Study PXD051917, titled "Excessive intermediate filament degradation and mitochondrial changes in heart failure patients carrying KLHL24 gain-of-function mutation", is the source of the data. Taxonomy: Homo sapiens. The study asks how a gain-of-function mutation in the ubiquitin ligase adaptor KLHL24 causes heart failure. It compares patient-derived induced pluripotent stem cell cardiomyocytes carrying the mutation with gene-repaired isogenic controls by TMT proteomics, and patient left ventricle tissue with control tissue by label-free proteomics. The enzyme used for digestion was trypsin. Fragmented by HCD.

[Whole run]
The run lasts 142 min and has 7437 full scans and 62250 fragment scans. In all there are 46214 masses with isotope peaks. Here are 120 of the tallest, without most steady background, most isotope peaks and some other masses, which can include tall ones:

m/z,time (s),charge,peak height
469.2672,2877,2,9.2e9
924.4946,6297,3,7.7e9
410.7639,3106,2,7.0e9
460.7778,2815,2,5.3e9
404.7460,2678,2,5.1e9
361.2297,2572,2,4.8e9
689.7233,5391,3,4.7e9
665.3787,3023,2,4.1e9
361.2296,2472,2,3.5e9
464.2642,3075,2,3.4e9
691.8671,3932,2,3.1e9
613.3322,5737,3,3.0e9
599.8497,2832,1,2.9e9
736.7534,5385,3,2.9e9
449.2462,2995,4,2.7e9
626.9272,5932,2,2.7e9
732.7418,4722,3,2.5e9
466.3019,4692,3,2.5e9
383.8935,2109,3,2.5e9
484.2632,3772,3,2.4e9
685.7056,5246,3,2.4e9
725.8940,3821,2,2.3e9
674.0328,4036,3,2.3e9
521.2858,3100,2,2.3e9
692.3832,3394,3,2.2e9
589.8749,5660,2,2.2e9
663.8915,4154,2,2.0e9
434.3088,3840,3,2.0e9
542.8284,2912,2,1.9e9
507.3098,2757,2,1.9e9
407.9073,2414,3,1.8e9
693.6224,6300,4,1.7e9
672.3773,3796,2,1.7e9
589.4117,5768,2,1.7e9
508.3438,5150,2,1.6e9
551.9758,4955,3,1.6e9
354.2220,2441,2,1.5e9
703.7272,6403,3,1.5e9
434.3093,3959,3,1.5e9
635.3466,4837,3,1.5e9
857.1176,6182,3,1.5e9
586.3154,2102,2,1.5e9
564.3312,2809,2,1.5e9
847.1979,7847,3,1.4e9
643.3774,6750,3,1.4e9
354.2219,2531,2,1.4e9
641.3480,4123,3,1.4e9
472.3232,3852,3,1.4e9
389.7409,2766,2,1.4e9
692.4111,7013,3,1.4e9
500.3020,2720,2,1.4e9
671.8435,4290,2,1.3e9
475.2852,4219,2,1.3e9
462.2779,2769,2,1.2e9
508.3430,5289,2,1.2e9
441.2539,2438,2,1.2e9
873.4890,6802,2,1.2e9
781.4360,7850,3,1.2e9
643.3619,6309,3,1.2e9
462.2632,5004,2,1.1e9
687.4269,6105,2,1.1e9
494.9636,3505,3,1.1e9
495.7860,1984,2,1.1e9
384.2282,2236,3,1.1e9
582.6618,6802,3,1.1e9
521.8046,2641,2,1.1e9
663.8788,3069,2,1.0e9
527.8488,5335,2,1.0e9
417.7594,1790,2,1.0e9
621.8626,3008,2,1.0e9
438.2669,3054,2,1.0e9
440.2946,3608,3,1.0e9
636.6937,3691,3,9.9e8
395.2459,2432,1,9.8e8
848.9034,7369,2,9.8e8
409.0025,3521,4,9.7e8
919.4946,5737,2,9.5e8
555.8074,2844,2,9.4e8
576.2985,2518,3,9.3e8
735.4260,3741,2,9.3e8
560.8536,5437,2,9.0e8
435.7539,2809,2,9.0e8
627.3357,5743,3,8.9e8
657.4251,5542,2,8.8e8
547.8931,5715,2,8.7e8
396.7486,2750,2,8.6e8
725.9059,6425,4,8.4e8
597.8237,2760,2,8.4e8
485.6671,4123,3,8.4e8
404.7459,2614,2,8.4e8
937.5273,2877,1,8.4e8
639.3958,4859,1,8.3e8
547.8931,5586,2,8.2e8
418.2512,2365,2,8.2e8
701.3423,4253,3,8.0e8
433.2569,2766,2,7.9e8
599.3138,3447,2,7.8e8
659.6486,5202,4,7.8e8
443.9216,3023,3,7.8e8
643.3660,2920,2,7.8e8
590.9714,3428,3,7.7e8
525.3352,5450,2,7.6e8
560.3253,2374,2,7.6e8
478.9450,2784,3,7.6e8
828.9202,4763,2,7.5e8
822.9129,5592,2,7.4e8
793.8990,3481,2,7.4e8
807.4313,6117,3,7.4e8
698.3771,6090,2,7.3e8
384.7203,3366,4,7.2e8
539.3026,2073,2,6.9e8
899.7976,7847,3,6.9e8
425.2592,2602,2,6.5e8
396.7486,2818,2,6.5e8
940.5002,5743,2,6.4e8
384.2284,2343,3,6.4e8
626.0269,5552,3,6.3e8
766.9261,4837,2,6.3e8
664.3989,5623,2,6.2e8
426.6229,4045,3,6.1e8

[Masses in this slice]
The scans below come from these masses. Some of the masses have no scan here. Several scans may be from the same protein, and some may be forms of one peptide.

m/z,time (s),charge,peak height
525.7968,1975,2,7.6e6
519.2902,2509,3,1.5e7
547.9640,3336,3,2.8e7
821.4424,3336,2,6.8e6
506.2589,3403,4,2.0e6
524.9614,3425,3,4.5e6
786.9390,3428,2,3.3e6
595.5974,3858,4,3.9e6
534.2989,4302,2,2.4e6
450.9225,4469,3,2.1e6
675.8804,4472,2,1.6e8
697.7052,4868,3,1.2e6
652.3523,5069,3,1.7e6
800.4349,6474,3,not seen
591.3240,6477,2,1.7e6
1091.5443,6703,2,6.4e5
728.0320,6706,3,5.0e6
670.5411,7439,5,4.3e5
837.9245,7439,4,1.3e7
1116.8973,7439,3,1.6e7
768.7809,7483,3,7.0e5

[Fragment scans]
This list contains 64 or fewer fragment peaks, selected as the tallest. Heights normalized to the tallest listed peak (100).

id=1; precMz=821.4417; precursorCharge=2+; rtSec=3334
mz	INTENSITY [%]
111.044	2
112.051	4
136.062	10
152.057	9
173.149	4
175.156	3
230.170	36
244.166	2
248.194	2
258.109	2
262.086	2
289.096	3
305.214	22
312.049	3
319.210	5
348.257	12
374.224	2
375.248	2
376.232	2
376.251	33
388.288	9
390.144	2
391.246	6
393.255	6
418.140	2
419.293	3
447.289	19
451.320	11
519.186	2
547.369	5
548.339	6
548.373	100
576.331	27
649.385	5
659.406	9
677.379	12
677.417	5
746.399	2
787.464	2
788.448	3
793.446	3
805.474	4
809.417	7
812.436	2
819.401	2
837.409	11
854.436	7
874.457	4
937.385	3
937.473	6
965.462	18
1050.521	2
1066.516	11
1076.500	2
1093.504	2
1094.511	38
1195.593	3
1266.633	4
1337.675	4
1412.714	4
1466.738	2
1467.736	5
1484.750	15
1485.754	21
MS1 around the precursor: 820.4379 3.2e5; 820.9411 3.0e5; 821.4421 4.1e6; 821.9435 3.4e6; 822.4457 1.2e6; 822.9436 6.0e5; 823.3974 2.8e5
Peptide: (+304.21)-AAETC(+57.02)QEPK(+304.21)
Conf.: 99%
Lower-ranked matches: none in contention
Labelled peaks:
548.373 y2
1094.511 b7
376.251 b1
576.331 b3
305.214 whole tag
447.289 b2
965.462 b6
677.379 b4
348.257 a1
451.320 y1
1066.516 a7
837.409 b5
659.406 y3-18
809.417 a5
937.473 a6
548.339 a3
677.417 y3
649.385 a4
805.474 y4
1266.633 y8
419.293 a2
788.448 y4-17
1195.593 y7
289.096 int. C(+57.02)Q
819.401 b5-18
258.109 int. QE
390.144 int. TC(+57.02)Q
418.140 int. C(+57.02)QE
1076.500 b7-18
262.086 int. TC(+57.02)
812.436 parent-18^2
787.464 y4-18
519.186 int. ETC(+57.02)Q

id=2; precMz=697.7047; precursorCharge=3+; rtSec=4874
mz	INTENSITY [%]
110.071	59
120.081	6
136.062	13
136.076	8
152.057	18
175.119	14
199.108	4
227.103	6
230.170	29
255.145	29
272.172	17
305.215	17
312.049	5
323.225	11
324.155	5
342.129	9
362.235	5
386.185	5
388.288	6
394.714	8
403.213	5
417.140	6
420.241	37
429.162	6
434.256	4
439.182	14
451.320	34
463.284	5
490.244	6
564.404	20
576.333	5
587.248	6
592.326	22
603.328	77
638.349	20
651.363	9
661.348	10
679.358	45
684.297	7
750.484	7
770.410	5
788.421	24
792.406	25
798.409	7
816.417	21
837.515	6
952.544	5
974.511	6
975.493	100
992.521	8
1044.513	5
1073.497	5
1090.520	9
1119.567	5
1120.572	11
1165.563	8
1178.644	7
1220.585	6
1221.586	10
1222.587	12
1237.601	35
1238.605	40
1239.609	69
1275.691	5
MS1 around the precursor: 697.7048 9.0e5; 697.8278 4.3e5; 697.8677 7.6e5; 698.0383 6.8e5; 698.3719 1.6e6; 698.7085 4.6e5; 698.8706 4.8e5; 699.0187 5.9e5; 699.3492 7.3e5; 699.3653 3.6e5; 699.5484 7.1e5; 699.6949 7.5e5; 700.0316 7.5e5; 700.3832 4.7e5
Peptide: (+304.21)-GTESHPPEDSWLK(+304.21)
Conf.: 99%
Lower-ranked matches: none in contention
Labelled peaks:
110.071 imm H
679.358 b4
451.320 y1
788.421 a5
592.326 b3
816.417 b5
564.404 y2
638.349 y8^2
305.215 whole tag
439.182 int. PPED
661.348 b4-18
651.363 a4
342.129 int. PED
992.521 b7-18
1178.644 y7
798.409 b5-18
750.484 y3
837.515 y4
429.162 int. PEDS
362.235 b1
952.544 y5
1275.691 y8
324.155 int. PPE
463.284 b2

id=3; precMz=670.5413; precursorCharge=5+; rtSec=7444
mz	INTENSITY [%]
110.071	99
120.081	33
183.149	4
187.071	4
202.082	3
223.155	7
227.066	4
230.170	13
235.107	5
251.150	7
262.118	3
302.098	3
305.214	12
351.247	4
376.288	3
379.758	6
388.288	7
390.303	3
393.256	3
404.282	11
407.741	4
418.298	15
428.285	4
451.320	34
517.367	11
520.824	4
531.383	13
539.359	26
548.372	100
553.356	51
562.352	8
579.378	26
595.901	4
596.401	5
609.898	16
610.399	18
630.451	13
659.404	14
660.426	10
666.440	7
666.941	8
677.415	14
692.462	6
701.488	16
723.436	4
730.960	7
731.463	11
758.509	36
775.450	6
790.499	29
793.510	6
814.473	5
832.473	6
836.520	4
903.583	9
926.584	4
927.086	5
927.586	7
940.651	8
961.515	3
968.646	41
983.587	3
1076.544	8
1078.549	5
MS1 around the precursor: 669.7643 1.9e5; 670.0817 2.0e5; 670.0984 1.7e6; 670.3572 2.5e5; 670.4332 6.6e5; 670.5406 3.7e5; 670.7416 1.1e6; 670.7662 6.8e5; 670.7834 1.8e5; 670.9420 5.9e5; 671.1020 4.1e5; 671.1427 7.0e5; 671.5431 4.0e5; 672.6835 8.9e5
Peptide: (+304.21)-LLEDGEDFNLGDALDSSNSMQTIQK(+304.21)
Conf.: 90%
Lower-ranked matches: none in contention
Labelled peaks:
451.320 y1
120.081 imm F
579.378 y2
418.298 b1
531.383 b2
305.214 whole tag
660.426 b3
1076.544 b7
666.941 parent-18^5
562.352 y2-17
793.510 y4
692.462 y3
775.450 b4
832.473 b5
302.098 int. EDG
961.515 b6
390.303 a1
Probably co-isolated: (+304.21)-VLLAGPLHILEPK(+304.21) (3+, m/z 670.10): b2 517.367, y2 548.372, b3 630.451, y3 677.415, b4 701.488, b5 758.509, y4 790.499, y5 903.583, b7 968.646

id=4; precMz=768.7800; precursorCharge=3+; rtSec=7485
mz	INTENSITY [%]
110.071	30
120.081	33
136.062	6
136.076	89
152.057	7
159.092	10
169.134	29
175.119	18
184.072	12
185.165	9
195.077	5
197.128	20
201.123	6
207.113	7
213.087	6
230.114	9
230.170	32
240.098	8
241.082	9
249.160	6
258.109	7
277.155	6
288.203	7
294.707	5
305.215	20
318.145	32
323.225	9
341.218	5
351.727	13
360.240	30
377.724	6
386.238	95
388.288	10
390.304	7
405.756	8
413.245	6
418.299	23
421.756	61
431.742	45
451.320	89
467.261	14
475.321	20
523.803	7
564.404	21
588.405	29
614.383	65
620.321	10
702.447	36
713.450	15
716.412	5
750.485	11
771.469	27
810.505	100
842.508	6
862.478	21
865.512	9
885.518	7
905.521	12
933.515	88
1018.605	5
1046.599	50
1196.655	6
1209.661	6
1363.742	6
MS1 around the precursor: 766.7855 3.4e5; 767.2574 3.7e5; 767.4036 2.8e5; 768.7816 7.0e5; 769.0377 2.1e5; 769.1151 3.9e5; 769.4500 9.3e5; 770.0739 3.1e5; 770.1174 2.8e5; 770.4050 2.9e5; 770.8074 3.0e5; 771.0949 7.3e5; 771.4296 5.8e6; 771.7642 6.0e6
Peptide: (+304.21)-LGLNC(+57.02)AIYATIPVYK(+304.21)
Conf.: 99%
Lower-ranked matches: none in contention
Labelled peaks:
810.505 y4
136.076 imm Y
451.320 y1
933.515 b6
614.383 y2
1046.599 b7
702.447 b4
169.134 int. PV-28
588.405 b3
418.299 b1
862.478 b5
197.128 int. PV
305.215 whole tag
475.321 b2
713.450 y3
905.521 a6
405.756 y4^2
390.304 a1
249.160 int. IY-28
277.155 int. IY
1363.742 b10-18
1209.661 b8
1018.605 a7

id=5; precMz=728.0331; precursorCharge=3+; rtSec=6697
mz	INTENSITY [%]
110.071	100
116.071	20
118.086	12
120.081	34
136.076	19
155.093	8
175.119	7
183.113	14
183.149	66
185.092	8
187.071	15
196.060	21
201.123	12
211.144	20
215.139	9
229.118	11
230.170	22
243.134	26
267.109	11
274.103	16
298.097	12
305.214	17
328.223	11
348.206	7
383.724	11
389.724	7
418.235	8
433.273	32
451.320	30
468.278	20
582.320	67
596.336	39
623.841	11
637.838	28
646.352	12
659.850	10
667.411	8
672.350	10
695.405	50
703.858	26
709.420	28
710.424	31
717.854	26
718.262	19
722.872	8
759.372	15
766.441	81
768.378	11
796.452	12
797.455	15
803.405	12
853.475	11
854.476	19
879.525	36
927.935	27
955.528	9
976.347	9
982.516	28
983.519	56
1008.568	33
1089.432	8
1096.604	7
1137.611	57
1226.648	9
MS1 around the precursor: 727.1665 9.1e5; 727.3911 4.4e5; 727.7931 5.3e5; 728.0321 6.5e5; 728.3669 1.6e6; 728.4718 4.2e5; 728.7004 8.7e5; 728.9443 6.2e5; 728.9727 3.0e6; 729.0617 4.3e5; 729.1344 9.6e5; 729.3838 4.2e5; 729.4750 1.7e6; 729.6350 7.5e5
Peptide: (+304.21)-YNLAIEEHC(+57.02)TFGDPIV
Conf.: 99%
Lower-ranked matches: none in contention
Labelled peaks:
110.071 imm H
766.441 b4
582.320 b2
183.149 int. PI-28
1137.611 b7
695.405 b3
879.525 b5
120.081 imm F
1008.568 b6
637.838 b8^2
927.935 b13^2
717.854 b9^2
243.134 int. IE
211.144 int. PI
468.278 b1
136.076 imm Y
305.214 whole tag
759.372 b10-18^2
298.097 int. HC(+57.02)
118.086 y1
267.109 int. EH
768.378 b10^2
328.223 y3
215.139 int. IE-28
667.411 a3

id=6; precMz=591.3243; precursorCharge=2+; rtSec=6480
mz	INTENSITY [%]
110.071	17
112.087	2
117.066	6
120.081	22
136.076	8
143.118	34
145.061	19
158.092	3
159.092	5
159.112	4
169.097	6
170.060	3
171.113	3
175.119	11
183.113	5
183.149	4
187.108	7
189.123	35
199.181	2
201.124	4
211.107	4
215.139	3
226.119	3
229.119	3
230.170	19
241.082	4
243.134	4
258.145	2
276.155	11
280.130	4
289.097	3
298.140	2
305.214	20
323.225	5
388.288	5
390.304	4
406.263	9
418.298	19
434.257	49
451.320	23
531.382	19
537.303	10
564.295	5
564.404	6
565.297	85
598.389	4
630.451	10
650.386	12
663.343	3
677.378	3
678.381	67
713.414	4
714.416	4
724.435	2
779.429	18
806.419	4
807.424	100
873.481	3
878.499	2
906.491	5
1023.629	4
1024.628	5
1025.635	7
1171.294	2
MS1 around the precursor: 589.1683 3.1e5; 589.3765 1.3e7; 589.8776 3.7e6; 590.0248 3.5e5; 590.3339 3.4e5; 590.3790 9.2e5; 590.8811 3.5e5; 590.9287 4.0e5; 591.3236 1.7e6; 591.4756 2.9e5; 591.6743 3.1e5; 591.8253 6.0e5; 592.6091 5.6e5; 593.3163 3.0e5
Peptide: (+304.21)-EMLEVSGI
Conf.: 80%
Lower-ranked matches: none in contention
Labelled peaks:
807.424 b4
565.297 b2
678.381 b3
434.257 b1
189.123 y2
305.214 whole tag
145.061 int. SG
779.429 a4
650.386 a3
276.155 y3
537.303 a2
406.263 a1
187.108 int. VS
117.066 int. SG-28
169.097 int. VS-18
906.491 b5
211.107 int. EV-18
159.112 int. VS-28
201.124 int. EV-28
243.134 int. LE
171.113 y2-18
215.139 int. LE-28
229.119 int. EV
258.145 y3-18
878.499 a5

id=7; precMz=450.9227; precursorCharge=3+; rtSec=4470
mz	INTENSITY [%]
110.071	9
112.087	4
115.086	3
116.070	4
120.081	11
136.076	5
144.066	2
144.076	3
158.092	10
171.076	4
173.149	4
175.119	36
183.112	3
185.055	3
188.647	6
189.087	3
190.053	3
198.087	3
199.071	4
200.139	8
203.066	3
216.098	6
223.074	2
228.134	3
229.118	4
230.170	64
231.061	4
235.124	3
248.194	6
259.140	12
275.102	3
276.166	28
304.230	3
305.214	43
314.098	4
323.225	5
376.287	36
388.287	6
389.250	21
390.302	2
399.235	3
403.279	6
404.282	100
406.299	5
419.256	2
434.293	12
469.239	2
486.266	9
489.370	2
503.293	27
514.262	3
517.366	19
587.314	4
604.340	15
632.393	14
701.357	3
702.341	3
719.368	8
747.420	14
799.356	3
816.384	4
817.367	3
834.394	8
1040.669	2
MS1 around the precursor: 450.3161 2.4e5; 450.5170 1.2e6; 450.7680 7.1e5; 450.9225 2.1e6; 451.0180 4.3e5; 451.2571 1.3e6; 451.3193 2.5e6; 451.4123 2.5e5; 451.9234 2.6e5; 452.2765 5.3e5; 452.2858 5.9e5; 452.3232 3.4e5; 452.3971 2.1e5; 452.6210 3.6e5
Peptide: (+304.21)-VIDDTNITR
Conf.: 99%
Lower-ranked matches: none in contention
Labelled peaks:
404.282 b1
305.214 whole tag
175.119 y1
376.287 a1
276.166 y2
503.293 y4
389.250 y3
517.366 b2
604.340 y5
632.393 b3
747.420 b4
259.140 y2-17
158.092 y1-17
486.266 y4-17
719.368 y6
834.394 y7
200.139 int. NI-28
216.098 int. TN
231.061 int. DD
816.384 y7-18
112.087 imm R-17
229.118 int. ID
587.314 y5-17
701.357 y6-18
817.367 y7-17
228.134 int. NI
702.341 y6-17
203.066 int. DD-28
198.087 int. TN-18
489.370 a2

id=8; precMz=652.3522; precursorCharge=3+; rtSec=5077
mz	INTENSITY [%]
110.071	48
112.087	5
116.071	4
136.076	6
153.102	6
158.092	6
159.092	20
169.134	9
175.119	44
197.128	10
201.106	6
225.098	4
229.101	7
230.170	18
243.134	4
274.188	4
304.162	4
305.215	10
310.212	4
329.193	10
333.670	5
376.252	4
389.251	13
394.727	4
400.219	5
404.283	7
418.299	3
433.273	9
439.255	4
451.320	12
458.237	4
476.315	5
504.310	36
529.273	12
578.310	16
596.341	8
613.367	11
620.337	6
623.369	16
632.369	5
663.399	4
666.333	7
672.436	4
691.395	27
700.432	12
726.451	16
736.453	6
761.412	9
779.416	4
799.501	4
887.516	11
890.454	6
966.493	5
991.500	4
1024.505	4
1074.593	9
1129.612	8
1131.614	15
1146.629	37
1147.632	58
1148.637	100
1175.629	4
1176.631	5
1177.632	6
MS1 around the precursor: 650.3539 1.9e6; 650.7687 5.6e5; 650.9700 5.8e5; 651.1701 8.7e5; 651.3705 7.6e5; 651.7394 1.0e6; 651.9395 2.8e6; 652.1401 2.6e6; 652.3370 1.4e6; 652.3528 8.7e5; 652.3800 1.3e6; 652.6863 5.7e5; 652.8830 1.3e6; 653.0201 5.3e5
Peptide: (+304.21)-VGNGEETPMIGDK(+304.21)
Conf.: 90%
Lower-ranked matches: none in contention
Labelled peaks:
623.369 y3
451.320 y1
305.215 whole tag
761.412 b5
404.283 b1
890.454 b6
736.453 y4
1177.632 y8-18 M+1
632.369 b4
1176.631 y8-18
991.500 b7
Probably co-isolated: (+304.21)-GSELPVLER (2+, m/z 652.38): y1 175.119, y2 304.162, b3 578.310, y5 613.367, b4 691.395, y6 726.451, b6 887.516

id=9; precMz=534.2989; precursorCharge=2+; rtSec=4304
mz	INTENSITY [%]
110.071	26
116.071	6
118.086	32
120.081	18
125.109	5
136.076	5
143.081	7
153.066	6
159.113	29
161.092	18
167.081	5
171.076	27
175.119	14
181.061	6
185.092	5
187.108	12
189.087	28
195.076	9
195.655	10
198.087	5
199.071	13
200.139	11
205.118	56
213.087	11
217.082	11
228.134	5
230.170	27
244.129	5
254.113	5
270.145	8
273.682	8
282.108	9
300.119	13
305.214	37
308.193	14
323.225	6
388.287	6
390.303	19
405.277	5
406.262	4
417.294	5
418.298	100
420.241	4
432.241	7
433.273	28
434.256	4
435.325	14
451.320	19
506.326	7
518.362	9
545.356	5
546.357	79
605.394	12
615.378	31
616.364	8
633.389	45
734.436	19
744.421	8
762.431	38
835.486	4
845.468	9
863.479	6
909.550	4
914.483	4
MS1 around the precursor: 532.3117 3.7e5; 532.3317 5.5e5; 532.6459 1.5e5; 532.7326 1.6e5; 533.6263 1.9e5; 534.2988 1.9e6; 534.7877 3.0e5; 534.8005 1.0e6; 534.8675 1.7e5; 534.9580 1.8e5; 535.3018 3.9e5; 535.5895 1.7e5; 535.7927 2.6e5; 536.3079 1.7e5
Peptide: (+304.21)-LQSETSV
Conf.: 99%
Lower-ranked matches: none in contention
Labelled peaks:
418.298 b1
546.357 b2
205.118 y2
633.389 b3
762.431 b4
305.214 whole tag
118.086 y1
615.378 b3-18
189.087 int. TS
171.076 int. TS-18
390.303 a1
734.436 a4
161.092 int. TS-28
199.071 int. SE-18
187.108 y2-18
605.394 a3
217.082 int. SE
518.362 a2
845.468 b5-18
616.364 b3-17
744.421 b4-18
863.479 b5
835.486 a5

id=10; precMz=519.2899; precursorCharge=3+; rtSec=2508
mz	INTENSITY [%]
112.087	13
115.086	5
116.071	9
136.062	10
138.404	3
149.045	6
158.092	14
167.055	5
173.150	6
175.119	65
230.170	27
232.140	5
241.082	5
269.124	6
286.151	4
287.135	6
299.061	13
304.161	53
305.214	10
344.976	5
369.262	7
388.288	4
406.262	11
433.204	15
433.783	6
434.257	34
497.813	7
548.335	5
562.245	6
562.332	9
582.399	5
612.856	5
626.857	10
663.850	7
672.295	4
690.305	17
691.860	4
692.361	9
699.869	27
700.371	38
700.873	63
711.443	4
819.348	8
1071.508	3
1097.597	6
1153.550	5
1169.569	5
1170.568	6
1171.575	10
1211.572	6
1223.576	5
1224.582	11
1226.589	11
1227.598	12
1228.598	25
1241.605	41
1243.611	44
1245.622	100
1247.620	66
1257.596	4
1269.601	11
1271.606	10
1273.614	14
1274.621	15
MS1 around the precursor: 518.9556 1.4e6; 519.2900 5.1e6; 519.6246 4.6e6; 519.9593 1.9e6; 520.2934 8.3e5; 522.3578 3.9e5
Peptide: (+304.21)-K(+304.21)EQEEER
Conf.: 99%
Lower-ranked matches: none in contention
Labelled peaks:
175.119 y1
304.161 y2
690.305 y5
433.204 y3
158.092 y1-17
112.087 imm R-17
305.214 whole tag
626.857 b5^2
562.332 b4^2
819.348 y6
497.813 b3^2
369.262 b1^2
433.783 b2^2
562.245 y4
287.135 y2-17
672.295 y5-18
286.151 y2-18

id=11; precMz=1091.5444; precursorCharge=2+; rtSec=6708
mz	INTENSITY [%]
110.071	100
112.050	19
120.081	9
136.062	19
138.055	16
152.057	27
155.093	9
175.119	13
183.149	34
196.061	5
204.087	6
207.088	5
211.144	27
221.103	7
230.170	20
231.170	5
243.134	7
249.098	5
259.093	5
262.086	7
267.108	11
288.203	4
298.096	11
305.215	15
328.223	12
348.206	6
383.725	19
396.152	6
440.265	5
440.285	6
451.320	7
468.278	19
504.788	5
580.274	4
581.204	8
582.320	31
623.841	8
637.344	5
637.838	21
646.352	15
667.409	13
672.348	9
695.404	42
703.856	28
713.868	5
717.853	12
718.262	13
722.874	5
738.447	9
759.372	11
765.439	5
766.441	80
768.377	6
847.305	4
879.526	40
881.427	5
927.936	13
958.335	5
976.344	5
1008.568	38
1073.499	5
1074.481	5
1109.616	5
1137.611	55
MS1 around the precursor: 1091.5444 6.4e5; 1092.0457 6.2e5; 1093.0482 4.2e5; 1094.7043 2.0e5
Same neutral mass as scan 5, in a different charge state and at about the same time. Shared peaks include that scan's b5, b6, b7, b8^2, b9^2, b10^2, b13^2 and y3.
Peptide: (+304.21)-YNLAIEEHC(+57.02)TFGDPIV
Conf.: 99%
Lower-ranked matches: none in contention
Labelled peaks:
110.071 imm H
766.441 b4
1137.611 b7
695.404 b3
879.526 b5
1008.568 b6
183.149 int. PI-28
582.320 b2
211.144 int. PI
637.838 b8^2
468.278 b1
305.215 whole tag
667.409 a3
927.936 b13^2
328.223 y3
717.853 b9^2
298.096 int. HC(+57.02)
267.108 int. EH
759.372 b10-18^2
120.081 imm F
738.447 a4
262.086 int. C(+57.02)T
243.134 int. IE
440.285 a1
396.152 int. EEH
768.377 b10^2
249.098 int. EH-18
1109.616 a7
259.093 int. EE
231.170 y2

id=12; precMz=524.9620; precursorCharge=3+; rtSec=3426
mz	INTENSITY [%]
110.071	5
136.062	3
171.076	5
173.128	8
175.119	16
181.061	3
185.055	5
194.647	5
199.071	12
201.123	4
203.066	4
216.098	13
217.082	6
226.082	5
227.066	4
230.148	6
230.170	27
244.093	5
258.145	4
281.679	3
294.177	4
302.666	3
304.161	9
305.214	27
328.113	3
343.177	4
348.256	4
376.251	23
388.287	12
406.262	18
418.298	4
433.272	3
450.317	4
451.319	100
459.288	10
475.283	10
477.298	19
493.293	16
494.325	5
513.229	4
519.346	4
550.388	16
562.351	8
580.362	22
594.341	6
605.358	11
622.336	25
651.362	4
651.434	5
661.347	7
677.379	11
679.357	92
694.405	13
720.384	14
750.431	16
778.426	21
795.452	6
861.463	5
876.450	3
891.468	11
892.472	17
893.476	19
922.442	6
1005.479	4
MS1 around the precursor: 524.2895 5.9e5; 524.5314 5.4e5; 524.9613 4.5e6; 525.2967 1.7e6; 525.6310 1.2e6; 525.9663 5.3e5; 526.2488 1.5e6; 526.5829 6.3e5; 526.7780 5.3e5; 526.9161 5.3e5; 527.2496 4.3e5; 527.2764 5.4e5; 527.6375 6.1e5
Peptide: (+304.21)-TSEGVTNEK(+304.21)
Conf.: 99%
Lower-ranked matches: none in contention
Labelled peaks:
451.319 y1
679.357 b4
305.214 whole tag
622.336 b3
580.362 y2
778.426 b5
406.262 b1
750.431 a5
493.293 b2
216.098 int. TN
694.405 y3
199.071 int. SE-18
677.379 y3-17
475.283 b2-18
173.128 int. VT-28
562.351 y2-18
661.347 b4-18
217.082 int. SE
594.341 a3
795.452 y4
244.093 int. NE
861.463 b6-18
226.082 int. NE-18
201.123 int. VT
258.145 int. GVT
651.362 a4
281.679 y2-18^2

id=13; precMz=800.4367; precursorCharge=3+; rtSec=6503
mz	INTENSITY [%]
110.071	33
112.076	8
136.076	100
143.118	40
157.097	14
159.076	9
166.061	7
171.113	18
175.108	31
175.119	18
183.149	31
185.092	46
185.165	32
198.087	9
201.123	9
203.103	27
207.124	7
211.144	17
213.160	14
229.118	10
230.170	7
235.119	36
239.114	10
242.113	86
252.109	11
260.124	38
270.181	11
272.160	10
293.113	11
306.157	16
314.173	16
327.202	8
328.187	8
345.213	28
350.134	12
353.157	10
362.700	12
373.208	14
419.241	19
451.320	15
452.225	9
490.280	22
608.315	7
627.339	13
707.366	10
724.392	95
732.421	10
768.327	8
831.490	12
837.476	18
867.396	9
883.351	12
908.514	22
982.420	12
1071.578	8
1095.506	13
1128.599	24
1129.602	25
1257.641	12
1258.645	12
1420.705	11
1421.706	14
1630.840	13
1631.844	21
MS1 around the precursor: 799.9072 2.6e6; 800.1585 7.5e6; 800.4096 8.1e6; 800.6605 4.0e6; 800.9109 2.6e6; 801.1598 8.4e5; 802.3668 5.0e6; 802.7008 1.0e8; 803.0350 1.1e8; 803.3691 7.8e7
Peptide: (+304.21)-NVDVVLEDTC(+57.02)TVGEIK(+304.21)
Conf.: 35%
Lower-ranked matches: none in contention
Labelled peaks:
1631.844 b12-18
451.320 y1
831.490 b5
732.421 b4

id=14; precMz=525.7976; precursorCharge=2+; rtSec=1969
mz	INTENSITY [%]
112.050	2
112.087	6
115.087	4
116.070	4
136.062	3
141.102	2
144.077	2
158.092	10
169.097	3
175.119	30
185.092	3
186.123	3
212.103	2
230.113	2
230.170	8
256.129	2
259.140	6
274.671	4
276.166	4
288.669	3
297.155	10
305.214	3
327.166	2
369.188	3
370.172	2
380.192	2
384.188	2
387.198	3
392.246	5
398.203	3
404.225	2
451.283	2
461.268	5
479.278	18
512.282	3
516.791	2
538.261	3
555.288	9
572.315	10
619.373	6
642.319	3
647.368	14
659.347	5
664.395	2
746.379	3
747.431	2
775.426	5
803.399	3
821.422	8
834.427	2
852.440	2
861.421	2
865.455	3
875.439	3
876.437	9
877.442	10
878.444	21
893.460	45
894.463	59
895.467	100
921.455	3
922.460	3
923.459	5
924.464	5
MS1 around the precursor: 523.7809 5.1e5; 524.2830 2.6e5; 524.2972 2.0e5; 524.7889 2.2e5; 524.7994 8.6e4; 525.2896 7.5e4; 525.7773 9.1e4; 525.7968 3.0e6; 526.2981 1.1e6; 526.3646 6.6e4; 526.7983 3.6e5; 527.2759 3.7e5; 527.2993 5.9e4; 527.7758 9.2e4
Peptide: (+304.21)-SSPAQTR
Conf.: 98%
Lower-ranked matches: none in contention
Labelled peaks:
175.119 y1
479.278 b2
647.368 b4
297.155 int. PAQ
158.092 y1-17
572.315 y5
555.288 y5-17
259.140 y2-17
619.373 a4
112.087 imm R-17
392.246 b1
461.268 b2-18
659.347 y6
775.426 b5
276.166 y2
642.319 y6-17
387.198 y3-17
305.214 whole tag
398.203 int. PAQT
404.225 y3
384.188 int. SPAQ
516.791 parent-18^2
256.129 int. SPA
747.431 a5
451.283 a2

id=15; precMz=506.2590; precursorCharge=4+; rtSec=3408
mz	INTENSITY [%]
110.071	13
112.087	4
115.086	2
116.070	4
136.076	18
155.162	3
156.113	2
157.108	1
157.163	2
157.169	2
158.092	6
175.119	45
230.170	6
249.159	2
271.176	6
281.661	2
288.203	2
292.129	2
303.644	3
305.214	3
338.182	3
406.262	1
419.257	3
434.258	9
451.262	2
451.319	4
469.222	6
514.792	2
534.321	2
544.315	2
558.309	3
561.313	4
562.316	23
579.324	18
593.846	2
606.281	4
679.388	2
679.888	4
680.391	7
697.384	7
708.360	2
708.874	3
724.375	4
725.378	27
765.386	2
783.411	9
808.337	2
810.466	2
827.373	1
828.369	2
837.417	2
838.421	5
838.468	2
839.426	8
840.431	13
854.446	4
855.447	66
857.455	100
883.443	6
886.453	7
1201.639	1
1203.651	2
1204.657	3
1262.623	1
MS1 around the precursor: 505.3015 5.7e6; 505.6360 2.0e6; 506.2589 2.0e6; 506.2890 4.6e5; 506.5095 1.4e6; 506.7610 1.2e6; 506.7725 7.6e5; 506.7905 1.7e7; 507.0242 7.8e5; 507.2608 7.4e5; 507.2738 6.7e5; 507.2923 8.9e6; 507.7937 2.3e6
Peptide: (+304.21)-NVQRPESVSDHMYR
Conf.: 99%
Lower-ranked matches: none in contention
Labelled peaks:
175.119 y1
136.076 imm Y
110.071 imm H
158.092 y1-17
469.222 y3
606.281 y4
112.087 imm R-17
708.874 b10^2
303.644 y4^2
305.214 whole tag
419.257 b1
338.182 y2
558.309 b7^2
514.792 b6^2
808.337 y6
157.108 y1-18

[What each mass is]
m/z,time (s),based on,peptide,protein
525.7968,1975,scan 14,(+304.21)-SSPAQTR,FAF1 (or a close relative)
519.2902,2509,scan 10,(+304.21)-K(+304.21)EQEEER,FAF1
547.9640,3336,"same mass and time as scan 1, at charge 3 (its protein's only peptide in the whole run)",(+304.21)-AAETC(+57.02)QEPK(+304.21),NDUFAF4 (rests on one peptide)
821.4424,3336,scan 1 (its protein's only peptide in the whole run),(+304.21)-AAETC(+57.02)QEPK(+304.21),NDUFAF4 (rests on one peptide)
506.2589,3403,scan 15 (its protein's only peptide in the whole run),(+304.21)-NVQRPESVSDHMYR,HDDC2 (rests on one peptide)
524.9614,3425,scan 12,(+304.21)-TSEGVTNEK(+304.21),FKBP5
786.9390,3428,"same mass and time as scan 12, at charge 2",(+304.21)-TSEGVTNEK(+304.21),FKBP5
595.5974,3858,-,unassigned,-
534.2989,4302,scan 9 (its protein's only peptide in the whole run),(+304.21)-LQSETSV,VANGL1 (or a close relative) (rests on one peptide)
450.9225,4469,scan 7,(+304.21)-VIDDTNITR,KRT18 (or a close relative)
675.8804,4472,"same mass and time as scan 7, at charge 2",(+304.21)-VIDDTNITR,KRT18 (or a close relative)
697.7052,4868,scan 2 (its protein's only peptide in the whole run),(+304.21)-GTESHPPEDSWLK(+304.21),TAB1 (rests on one peptide)
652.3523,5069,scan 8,(+304.21)-VGNGEETPMIGDK(+304.21),FKBP5
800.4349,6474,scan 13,(+304.21)-NVDVVLEDTC(+57.02)TVGEIK(+304.21) (only a guess),"FAF1, if the peptide is right"
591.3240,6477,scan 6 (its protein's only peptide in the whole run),(+304.21)-EMLEVSGI (uncertain),"TMEM176A, if the peptide is right (rests on one peptide)"
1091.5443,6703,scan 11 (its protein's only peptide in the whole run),(+304.21)-YNLAIEEHC(+57.02)TFGDPIV,CTSZ (rests on one peptide)
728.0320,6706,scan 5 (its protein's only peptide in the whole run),(+304.21)-YNLAIEEHC(+57.02)TFGDPIV,CTSZ (rests on one peptide)
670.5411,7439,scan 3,(+304.21)-LLEDGEDFNLGDALDSSNSMQTIQK(+304.21),KRT18 (or a close relative)
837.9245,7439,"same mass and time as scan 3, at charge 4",(+304.21)-LLEDGEDFNLGDALDSSNSMQTIQK(+304.21),KRT18 (or a close relative)
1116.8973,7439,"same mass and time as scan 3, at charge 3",(+304.21)-LLEDGEDFNLGDALDSSNSMQTIQK(+304.21),KRT18 (or a close relative)
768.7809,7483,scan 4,(+304.21)-LGLNC(+57.02)AIYATIPVYK(+304.21),CPSF2

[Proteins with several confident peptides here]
- Scans 3 and 7: 2 peptides of Keratin, type I cytoskeletal 18 (KRT18, P05783). These scans cover residues 188-196 and 383-407 of its 430 residues.
- Scans 8 and 12: 2 peptides of Peptidyl-prolyl cis-trans isomerase FKBP5 (FKBP5, Q13451). These scans cover residues 40-52 and 433-441 of its 457 residues.
- Scans 10 and 14: 2 peptides of FAS-associated factor 1 (FAF1, Q9UNN5). These scans cover residues 269-275 and 544-550 of its 650 residues. 1 of the peptides could also come from a close relative. Scan 13 may belong here too.